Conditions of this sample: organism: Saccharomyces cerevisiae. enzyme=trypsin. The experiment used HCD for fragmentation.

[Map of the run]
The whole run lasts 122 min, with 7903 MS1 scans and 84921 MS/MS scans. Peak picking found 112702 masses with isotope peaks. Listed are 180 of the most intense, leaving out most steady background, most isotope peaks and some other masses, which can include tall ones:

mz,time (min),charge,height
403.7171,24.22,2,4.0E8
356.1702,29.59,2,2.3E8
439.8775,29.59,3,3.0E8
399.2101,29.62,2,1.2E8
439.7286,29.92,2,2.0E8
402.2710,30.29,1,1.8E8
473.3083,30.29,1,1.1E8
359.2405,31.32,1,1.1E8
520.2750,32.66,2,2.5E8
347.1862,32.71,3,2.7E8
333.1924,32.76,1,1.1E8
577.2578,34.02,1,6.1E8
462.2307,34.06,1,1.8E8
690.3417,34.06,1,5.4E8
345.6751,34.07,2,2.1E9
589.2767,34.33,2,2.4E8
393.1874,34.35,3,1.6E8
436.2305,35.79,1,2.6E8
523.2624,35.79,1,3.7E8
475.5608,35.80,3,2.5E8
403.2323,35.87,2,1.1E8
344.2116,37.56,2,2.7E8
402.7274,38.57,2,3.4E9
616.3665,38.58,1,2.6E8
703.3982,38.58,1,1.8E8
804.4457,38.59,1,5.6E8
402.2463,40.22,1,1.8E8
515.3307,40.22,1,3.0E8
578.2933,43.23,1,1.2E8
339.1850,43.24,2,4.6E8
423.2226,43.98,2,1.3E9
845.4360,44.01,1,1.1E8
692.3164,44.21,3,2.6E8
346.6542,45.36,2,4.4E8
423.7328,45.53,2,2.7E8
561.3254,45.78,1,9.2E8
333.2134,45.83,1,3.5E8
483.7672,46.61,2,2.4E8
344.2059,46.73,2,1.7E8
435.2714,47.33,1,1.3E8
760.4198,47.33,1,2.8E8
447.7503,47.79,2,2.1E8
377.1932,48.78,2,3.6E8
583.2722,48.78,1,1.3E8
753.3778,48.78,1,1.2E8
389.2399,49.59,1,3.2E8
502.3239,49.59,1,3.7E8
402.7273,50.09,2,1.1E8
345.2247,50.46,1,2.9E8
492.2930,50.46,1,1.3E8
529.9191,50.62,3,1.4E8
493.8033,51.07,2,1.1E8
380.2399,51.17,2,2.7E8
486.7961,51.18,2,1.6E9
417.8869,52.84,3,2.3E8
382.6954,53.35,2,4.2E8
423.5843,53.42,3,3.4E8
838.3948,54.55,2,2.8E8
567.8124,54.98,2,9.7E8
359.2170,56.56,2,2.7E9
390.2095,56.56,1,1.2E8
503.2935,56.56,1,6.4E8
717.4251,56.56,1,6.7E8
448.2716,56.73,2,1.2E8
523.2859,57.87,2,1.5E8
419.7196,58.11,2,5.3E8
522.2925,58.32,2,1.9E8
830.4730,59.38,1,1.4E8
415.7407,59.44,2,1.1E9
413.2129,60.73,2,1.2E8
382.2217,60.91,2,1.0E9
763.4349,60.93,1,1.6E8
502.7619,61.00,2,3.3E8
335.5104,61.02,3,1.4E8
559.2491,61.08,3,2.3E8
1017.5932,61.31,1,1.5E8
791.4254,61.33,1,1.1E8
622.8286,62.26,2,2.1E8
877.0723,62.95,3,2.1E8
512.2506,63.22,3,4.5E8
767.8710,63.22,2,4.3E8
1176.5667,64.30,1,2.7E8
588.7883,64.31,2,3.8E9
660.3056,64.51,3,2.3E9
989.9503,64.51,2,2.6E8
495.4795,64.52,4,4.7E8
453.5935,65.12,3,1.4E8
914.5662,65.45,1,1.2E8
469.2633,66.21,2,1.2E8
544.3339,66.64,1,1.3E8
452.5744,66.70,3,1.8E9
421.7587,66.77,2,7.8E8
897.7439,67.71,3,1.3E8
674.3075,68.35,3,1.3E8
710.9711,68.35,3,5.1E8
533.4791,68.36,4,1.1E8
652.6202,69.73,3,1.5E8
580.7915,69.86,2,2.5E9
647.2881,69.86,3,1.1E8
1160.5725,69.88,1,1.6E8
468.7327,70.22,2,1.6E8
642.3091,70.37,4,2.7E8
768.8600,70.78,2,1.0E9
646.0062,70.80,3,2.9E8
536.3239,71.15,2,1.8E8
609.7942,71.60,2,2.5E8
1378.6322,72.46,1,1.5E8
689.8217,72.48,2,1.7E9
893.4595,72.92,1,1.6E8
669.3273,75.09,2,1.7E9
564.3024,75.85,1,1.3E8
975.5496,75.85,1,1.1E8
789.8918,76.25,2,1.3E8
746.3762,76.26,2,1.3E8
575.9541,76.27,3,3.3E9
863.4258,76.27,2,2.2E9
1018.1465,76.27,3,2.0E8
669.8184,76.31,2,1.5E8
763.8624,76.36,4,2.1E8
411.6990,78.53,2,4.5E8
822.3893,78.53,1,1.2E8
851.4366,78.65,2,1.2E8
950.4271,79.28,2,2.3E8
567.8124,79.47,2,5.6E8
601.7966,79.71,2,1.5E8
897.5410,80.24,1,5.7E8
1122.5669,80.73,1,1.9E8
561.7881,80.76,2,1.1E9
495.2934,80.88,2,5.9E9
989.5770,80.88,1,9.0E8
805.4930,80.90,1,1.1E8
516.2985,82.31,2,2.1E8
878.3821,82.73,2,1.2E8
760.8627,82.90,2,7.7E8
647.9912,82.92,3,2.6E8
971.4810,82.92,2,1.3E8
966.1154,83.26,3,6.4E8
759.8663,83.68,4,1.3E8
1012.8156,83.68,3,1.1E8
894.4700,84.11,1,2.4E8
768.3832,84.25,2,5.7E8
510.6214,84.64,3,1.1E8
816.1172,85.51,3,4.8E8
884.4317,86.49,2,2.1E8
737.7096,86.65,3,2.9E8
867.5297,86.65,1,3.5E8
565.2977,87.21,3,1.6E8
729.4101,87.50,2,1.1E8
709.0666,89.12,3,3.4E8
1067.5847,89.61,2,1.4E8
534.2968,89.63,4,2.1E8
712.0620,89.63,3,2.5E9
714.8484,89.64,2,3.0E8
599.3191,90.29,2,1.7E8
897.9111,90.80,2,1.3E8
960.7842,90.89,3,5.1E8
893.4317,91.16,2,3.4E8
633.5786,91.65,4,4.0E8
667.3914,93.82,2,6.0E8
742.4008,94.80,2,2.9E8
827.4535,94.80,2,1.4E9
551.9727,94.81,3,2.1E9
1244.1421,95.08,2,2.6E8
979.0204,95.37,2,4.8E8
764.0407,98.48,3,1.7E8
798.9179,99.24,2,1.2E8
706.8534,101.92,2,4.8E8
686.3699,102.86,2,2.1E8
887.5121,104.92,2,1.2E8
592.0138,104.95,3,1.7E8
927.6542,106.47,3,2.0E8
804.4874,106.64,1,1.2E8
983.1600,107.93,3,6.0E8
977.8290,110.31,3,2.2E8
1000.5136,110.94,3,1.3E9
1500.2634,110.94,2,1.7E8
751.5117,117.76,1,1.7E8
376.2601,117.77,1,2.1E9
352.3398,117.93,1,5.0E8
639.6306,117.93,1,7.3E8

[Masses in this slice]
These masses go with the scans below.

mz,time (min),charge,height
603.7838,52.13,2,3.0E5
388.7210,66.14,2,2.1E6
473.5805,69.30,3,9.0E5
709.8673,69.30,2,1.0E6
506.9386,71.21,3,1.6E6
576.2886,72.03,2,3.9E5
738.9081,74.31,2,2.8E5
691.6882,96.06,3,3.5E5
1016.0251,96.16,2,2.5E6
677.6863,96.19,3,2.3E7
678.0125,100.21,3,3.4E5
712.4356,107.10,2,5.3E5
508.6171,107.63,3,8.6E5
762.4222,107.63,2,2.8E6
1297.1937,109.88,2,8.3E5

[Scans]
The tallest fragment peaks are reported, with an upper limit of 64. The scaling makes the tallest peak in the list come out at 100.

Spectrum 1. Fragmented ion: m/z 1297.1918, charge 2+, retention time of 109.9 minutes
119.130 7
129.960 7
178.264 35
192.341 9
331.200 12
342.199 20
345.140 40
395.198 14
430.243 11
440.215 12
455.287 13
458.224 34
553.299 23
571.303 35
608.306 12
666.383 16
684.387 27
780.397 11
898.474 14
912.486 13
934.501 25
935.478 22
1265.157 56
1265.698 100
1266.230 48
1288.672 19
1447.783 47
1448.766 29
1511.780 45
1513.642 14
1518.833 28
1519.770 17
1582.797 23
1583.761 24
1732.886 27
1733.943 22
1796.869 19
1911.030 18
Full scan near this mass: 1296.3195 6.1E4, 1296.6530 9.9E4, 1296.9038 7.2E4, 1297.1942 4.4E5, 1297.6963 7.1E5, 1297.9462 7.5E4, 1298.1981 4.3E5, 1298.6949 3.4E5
Interpreted peaks: 1511.78 = y15, 345.14 = b3, 571.30 = b5, 458.22 = b4, 684.39 = b6, 553.30 = b5-18, 1582.80 = y16, 342.20 = internal DLL, 1288.67 = parent-17^2, 1796.87 = y18, 666.38 = b6-18, 912.49 = b8, 440.22 = b4-18
Proposed peptide: TQDLLLLDVAPLSLGIETAGGIMTK and an aluminium ion in place of three protons (+23.958 Da), position not fixed by the fragments (low)

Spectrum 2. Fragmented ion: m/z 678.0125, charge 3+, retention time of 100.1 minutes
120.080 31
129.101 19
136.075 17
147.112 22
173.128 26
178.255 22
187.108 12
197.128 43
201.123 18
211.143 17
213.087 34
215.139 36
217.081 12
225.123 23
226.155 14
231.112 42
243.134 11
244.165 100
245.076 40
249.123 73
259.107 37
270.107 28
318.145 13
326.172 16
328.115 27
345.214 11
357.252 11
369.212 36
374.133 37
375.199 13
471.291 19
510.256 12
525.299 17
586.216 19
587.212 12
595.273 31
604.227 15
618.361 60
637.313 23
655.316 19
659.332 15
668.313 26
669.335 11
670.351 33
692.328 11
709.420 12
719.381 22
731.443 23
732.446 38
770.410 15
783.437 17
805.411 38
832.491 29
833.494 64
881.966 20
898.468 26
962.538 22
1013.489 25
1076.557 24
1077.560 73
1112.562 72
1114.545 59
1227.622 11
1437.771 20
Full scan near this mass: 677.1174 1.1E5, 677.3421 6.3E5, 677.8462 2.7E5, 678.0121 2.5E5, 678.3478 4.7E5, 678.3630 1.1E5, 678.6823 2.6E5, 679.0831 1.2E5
Interpreted peaks: 1114.55 = y10, 805.41 = b8, 670.35 = y6, 595.27 = b6, 270.11 = b3, 328.12 = internal DPD, 898.47 = y8, 1013.49 = y9, 719.38 = y13^2, 147.11 = y1, 1437.77 = y13, 881.97 = y16^2, 129.10 = y1-18, 783.44 = y7, 326.17 = internal PDI, 1227.62 = y11, 692.33 = b7
Proposed peptide: GPDPDIPLITDN[+0.9840]LSGIEHK (high)

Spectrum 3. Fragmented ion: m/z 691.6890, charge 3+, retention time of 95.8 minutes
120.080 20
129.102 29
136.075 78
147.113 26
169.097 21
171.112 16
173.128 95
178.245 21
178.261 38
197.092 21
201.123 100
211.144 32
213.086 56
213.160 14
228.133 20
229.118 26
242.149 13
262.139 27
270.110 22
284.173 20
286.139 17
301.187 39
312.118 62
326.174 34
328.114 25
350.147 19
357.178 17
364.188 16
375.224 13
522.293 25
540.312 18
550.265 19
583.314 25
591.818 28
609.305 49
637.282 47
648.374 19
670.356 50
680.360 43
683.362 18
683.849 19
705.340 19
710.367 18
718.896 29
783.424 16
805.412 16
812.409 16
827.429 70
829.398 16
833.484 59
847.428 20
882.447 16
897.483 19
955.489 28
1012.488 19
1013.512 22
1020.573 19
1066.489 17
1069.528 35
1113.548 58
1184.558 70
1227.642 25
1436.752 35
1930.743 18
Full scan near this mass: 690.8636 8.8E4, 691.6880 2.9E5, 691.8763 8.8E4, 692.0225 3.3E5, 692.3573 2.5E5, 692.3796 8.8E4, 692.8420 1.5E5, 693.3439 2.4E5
Relative to scan 2, the neutral mass is about 41.03 Da heavier. The peaks in common include scan 2's y1, y6 and y7.
Interpreted peaks: 312.12 = b3, 1113.55 = y10, 670.36 = y6, 637.28 = b6, 1436.75 = y13, 129.10 = y1-18, 718.90 = y13^2, 147.11 = y1, 328.11 = internal DPD, 583.31 = y5, 197.09 = b2, 169.10 = a2, 284.17 = y2, 847.43 = b8, 1012.49 = y9, 897.48 = y8, 710.37 = y13-17^2, 829.40 = b8-18, 783.42 = y7
Proposed peptide: [+42.0106]-GPDPDIPLITDNLSGIEHK (fairly high)

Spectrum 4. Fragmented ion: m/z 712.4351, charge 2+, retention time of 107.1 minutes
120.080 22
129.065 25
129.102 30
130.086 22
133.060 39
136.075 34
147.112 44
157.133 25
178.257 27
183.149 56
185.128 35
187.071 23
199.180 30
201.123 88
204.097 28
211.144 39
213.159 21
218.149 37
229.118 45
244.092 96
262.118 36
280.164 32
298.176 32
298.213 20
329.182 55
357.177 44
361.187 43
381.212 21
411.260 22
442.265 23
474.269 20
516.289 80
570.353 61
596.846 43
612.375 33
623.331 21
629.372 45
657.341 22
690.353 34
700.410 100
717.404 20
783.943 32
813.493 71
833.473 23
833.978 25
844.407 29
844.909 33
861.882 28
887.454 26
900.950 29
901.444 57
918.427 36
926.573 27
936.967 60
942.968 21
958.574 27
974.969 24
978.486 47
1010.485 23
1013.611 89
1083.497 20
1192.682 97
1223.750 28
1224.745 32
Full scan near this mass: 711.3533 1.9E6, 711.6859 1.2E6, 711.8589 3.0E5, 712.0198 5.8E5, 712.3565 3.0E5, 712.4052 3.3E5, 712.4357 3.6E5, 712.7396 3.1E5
Interpreted peaks: 700.41 = y8, 1013.61 = y11, 201.12 = b2, 516.29 = y6, 813.49 = y9, 629.37 = y7, 612.38 = y13^2, 298.18 = b3, 280.16 = b3-18, 1224.75 = y13 iso1, 1223.75 = y13, 926.57 = y10, 411.26 = b4, 298.21 = internal LLA
Proposed peptide: VTPISLLALGGIGGR (high)

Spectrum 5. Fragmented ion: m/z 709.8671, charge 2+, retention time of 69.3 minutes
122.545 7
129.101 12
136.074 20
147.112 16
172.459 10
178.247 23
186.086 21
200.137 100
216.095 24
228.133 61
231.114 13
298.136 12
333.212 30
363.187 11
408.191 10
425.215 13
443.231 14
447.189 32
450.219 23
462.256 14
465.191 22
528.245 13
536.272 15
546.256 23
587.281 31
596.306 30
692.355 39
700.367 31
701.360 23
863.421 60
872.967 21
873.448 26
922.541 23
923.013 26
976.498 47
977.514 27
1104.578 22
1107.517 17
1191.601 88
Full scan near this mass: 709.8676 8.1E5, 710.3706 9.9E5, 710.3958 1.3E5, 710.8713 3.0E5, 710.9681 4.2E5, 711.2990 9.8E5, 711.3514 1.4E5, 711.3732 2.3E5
Interpreted peaks: 200.14 = a2, 1191.60 = y10, 228.13 = b2, 863.42 = y7, 976.50 = y8, 587.28 = y5, 700.37 = y6, 596.31 = y10^2, 450.22 = y4, 701.36 = parent-17^2, 1104.58 = y9, 136.07 = imm Y, 147.11 = y1, 443.23 = b4, 425.22 = b4-18, 298.14 = b3-17, 129.10 = y1-18, 363.19 = y3
Proposed peptide: NLSQIYLHSSEK (high)

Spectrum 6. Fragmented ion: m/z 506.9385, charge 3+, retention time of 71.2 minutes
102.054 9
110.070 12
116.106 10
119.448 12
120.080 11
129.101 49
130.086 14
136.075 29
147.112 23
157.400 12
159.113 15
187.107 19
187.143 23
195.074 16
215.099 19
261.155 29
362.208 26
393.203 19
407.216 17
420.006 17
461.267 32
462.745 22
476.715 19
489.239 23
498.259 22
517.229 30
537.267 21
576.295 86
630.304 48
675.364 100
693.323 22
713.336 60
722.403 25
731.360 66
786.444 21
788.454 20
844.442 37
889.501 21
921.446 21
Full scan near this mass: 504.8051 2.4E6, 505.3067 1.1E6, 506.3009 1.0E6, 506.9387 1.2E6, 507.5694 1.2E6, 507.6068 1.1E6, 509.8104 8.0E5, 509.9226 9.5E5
Interpreted peaks: 675.36 = y6, 576.30 = y5, 731.36 = b7, 713.34 = b7-18, 129.10 = y1-18, 630.30 = b6, 844.44 = b8, 461.27 = y4, 517.23 = b5, 261.16 = y2, 362.21 = y3, 147.11 = y1, 889.50 = y8, 788.45 = y7, 130.09 = y1-17, 102.05 = imm E
Proposed peptide: KGDESITIVDVTNK (high)

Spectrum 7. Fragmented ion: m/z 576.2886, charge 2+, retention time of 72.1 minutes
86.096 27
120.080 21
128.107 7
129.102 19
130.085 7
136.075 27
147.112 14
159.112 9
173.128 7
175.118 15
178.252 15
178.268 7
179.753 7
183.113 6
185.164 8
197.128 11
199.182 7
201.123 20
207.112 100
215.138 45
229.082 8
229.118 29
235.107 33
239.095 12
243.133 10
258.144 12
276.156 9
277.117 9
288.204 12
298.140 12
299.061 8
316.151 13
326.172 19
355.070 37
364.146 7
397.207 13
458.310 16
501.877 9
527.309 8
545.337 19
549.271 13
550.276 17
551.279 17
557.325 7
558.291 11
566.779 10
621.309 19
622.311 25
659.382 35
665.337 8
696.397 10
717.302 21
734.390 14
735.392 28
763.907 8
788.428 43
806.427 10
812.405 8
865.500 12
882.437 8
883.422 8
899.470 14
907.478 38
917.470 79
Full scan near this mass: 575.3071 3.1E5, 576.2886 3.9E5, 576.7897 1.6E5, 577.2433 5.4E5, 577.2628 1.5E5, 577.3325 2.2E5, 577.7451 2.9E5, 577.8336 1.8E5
Interpreted peaks: 207.11 = a2, 917.47 = y8, 788.43 = y7, 659.38 = y6, 235.11 = b2, 86.10 = imm L/I, 120.08 = imm F, 545.34 = y5, 458.31 = y4, 175.12 = y1, 899.47 = y8-18, 258.14 = internal SGL, 288.20 = y2, 364.15 = b3
Proposed peptide: SFEENSGLIR (high)

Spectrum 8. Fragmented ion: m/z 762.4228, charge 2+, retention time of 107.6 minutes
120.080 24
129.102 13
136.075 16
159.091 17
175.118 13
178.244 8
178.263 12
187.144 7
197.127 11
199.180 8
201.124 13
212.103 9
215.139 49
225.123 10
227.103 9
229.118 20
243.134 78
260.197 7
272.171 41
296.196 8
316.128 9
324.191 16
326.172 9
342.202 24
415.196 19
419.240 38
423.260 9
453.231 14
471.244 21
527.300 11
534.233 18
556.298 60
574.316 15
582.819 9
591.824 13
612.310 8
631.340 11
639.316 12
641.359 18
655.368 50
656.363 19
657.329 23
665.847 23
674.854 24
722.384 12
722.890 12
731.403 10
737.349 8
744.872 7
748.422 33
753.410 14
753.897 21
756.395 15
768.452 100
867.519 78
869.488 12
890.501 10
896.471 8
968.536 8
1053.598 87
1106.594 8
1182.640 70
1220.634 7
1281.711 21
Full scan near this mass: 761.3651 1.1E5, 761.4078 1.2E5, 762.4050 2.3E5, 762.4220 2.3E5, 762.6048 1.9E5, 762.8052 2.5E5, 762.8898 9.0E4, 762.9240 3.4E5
Interpreted peaks: 768.45 = y6, 1053.60 = y8, 867.52 = y7, 243.13 = b2, 1182.64 = y9, 556.30 = y4, 655.37 = y5, 215.14 = a2, 272.17 = y2, 419.24 = y3, 120.08 = imm F, 342.20 = b3, 657.33 = b5, 1281.71 = y10, 471.24 = b4, 229.12 = internal VE, 415.20 = internal VEW, 641.36 = y10^2, 159.09 = imm W, 324.19 = b3-18, 756.40 = b6, 753.41 = parent-18^2, 453.23 = b4-18, 175.12 = y1, 591.82 = y9^2, 201.12 = internal VE-28, 639.32 = b5-18, 527.30 = y8^2, 225.12 = b2-18, 316.13 = internal EW, 582.82 = y9-18^2, 968.54 = b8
Proposed peptide: ELVEWVLVHFPR (high)

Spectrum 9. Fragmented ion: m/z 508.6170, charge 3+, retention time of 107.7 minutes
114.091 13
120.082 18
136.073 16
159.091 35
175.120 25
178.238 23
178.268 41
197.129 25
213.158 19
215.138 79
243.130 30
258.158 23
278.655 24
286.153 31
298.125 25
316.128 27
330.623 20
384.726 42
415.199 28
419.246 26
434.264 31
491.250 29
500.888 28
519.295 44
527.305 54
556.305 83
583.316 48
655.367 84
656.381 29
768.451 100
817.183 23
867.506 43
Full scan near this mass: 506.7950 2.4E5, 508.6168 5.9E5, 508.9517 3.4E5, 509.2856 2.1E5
Same neutral mass as scan 8, in a different charge state and at about the same time. Shared peaks include scan 8's b2, y1, y3, y4, y5, y6, y7 and y8^2.
Interpreted peaks: 768.45 = y6, 655.37 = y5, 556.31 = y4, 215.14 = a2, 527.31 = y8^2, 583.32 = y9-17^2, 867.51 = y7, 384.73 = y6^2, 159.09 = imm W, 434.26 = y7^2, 286.15 = internal WV, 243.13 = b2, 415.20 = internal VEW, 316.13 = internal EW, 419.25 = y3, 175.12 = y1, 278.66 = y4^2, 258.16 = internal WV-28, 213.16 = internal LV, 120.08 = imm F
Proposed peptide: ELVEWVLVHFPR (high)

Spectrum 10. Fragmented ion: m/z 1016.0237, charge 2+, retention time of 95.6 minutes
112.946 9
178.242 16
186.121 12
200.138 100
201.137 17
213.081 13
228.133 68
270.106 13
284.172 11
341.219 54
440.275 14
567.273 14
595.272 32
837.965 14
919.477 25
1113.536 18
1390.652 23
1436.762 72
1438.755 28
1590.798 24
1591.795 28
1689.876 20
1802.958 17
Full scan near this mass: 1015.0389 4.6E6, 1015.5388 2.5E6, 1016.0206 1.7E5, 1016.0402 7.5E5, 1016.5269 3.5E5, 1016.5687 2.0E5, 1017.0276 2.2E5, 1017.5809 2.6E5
Compared with scan 2, this peptide measures about 0.98 Da lighter. The peaks in common include scan 2's b3 and b6. Moved by the same mass: that scan's y13 to 1436.76.
Interpreted peaks: 1436.76 = y13, 595.27 = b6, 1113.54 = y10, 567.27 = a6, 270.11 = b3, 284.17 = y2
Proposed peptide: GPDPDIPLITDNLSGIEHK (low)

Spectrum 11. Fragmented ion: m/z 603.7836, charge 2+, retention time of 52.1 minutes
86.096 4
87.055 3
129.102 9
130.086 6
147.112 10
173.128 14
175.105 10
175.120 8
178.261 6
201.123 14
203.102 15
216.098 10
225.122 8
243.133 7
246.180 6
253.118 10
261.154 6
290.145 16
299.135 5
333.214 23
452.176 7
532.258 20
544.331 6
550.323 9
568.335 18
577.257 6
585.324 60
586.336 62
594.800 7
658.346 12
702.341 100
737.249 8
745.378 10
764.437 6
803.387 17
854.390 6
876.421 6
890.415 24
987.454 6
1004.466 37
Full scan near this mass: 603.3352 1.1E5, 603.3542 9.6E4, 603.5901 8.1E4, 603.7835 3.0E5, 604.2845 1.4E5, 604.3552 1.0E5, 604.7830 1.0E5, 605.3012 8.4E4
Interpreted peaks: 702.34 = y6, 1004.47 = y9, 890.42 = y8, 803.39 = y7, 290.15 = y2, 203.10 = b2, 175.11 = a2, 175.12 = y1, 299.14 = b3-18, 86.10 = imm L/I, 87.06 = imm N
Proposed peptide: TTNSTPSIDDR (high)

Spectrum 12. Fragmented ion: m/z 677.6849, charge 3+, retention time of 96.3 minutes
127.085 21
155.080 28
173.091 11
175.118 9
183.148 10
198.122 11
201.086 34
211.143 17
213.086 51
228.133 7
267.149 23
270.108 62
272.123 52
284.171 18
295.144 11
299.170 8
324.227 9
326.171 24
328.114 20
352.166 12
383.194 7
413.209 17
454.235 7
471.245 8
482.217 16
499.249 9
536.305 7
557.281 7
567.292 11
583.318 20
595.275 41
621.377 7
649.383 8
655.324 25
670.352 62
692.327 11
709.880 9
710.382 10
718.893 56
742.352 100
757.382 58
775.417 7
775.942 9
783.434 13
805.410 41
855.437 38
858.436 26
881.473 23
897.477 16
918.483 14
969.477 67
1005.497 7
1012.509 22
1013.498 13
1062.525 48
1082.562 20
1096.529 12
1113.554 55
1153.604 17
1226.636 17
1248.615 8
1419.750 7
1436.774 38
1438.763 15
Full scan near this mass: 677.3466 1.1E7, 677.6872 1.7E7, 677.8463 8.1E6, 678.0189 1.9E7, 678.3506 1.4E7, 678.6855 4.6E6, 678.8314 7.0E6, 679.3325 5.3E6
Relative to scan 2, this peptide measures about 0.98 Da lighter. The peaks in common include that scan's b3, b6, b7, b8, y6 and y7. Moved by the same mass: scan 2's y8 to 897.48, y9 to 1012.51, y10 to 1113.55, y11 to 1226.64, y13 to 1436.77.
Interpreted peaks: 270.11 = b3, 670.35 = y6, 718.89 = y13^2, 1113.55 = y10, 213.09 = internal PD, 805.41 = b8, 595.28 = b6, 1436.77 = y13, 155.08 = b2, 326.17 = internal PDI, 881.47 = y16^2, 267.15 = y2-17, 1012.51 = y9, 127.09 = a2, 583.32 = y5, 328.11 = internal DPD, 284.17 = y2, 1226.64 = y11, 413.21 = y3, 211.14 = internal IP, 897.48 = y8, 918.48 = b9, 783.43 = y7, 1096.53 = y10-17, 692.33 = b7, 183.15 = internal IP-28, 710.38 = y13-17^2, 324.23 = internal IPL, 709.88 = y13-18^2, 1248.62 = b12, 536.31 = internal PDIPL, 228.13 = internal NL, 1419.75 = y13-17, 557.28 = y10^2
Proposed peptide: GPDPDIPLITDNLSGIEHK (high)

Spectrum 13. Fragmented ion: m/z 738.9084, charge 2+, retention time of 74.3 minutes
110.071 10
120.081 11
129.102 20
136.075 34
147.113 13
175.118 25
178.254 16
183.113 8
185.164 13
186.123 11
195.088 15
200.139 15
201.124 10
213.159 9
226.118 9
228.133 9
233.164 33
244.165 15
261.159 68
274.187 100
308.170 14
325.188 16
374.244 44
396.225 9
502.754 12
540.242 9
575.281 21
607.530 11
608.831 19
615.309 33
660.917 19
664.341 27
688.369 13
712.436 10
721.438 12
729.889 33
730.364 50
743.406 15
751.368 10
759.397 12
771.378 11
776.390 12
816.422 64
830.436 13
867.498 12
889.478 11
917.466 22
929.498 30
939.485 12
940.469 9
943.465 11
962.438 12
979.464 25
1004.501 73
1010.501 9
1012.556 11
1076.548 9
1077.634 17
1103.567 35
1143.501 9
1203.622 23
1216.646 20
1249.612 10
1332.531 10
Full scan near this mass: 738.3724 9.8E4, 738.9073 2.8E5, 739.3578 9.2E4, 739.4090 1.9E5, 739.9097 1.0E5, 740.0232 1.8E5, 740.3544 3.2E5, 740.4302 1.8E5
Interpreted peaks: 274.19 = y2, 1004.50 = y9, 261.16 = b2, 374.24 = b3, 1103.57 = y10, 233.16 = a2, 615.31 = y5, 175.12 = y1, 1203.62 = b11, 917.47 = y8, 1216.65 = y11, 608.83 = y11^2, 743.41 = y6, 830.44 = y7, 185.16 = internal LV-28, 502.75 = y9^2, 120.08 = imm F, 213.16 = internal LV
Proposed peptide: FLLVSSSKPEDVR (high)

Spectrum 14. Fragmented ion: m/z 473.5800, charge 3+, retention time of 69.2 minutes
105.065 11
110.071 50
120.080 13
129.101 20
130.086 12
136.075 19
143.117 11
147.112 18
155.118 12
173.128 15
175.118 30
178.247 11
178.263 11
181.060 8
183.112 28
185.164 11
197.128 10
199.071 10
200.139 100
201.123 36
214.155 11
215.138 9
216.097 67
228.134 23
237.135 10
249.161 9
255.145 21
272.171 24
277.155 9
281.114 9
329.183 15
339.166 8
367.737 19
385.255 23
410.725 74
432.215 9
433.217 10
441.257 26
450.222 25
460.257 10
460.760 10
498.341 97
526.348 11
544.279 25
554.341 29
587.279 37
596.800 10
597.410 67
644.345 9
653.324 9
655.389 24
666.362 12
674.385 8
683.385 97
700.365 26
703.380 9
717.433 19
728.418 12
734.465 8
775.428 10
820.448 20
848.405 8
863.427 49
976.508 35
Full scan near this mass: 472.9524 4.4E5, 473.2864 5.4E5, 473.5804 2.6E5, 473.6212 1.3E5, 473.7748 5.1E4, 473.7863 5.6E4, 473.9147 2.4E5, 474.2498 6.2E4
Same neutral mass as scan 5, at another charge and at about the same time. Recurring here: that scan's b2, y1, y4, y5, y6, y7 and y8.
Interpreted peaks: 200.14 = a2, 110.07 = imm H, 863.43 = y7, 587.28 = y5, 976.51 = y8, 700.37 = y6, 450.22 = y4, 544.28 = y9-17^2, 228.13 = b2, 129.10 = y1-18, 136.08 = imm Y, 147.11 = y1, 329.18 = internal LSQ, 130.09 = y1-17, 432.22 = y7^2
Proposed peptide: NLSQIYLHSSEK (high)
Likely interfering peptide: RVNAIEHVIIPR, charge 3, m/z 472.95; its peaks: 175.12 = y1, 272.17 = y2, 385.26 = y3, 441.26 = b4, 498.34 = y4, 554.34 = b5, 597.41 = y5, 683.39 = b6, 734.47 = y6, 820.45 = b7

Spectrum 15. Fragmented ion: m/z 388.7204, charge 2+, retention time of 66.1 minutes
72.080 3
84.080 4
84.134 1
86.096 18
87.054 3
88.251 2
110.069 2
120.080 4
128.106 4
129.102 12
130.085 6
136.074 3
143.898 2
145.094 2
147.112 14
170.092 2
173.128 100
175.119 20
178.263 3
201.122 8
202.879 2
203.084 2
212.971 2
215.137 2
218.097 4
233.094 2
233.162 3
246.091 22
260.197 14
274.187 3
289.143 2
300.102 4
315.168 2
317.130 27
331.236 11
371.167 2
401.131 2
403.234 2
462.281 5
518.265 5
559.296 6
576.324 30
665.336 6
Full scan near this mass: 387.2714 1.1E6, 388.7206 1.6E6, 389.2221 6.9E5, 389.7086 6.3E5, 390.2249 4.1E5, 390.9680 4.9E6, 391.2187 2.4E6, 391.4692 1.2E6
Interpreted peaks: 173.13 = a2, 576.32 = y5, 317.13 = internal NMA, 246.09 = internal NM, 86.10 = imm L/I, 147.11 = y1, 260.20 = y2, 129.10 = y1-18, 331.24 = y3, 201.12 = b2, 130.09 = y1-17, 559.30 = y5-17, 462.28 = y4, 84.08 = imm K-17, 218.10 = internal NM-28, 87.05 = imm N, 315.17 = b3, 203.08 = internal MA
Proposed peptide: SINMALK (high)

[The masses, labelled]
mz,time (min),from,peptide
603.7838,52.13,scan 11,TTNSTPSIDDR
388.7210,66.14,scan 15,SINMALK
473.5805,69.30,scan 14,NLSQIYLHSSEK
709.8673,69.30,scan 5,NLSQIYLHSSEK
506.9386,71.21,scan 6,KGDESITIVDVTNK
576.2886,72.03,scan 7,SFEENSGLIR
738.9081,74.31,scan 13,FLLVSSSKPEDVR
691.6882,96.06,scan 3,[+42.0106]-GPDPDIPLITDNLSGIEHK
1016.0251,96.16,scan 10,GPDPDIPLITDNLSGIEHK (uncertain)
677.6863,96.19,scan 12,GPDPDIPLITDNLSGIEHK
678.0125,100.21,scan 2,GPDPDIPLITDN[+0.9840]LSGIEHK
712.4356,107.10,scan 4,VTPISLLALGGIGGR
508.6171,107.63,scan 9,ELVEWVLVHFPR
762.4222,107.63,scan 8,ELVEWVLVHFPR
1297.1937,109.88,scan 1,TQDLLLLDVAPLSLGIETAGGIMTK + an aluminium ion in place of three protons (+23.958 Da) (site open) (only a guess)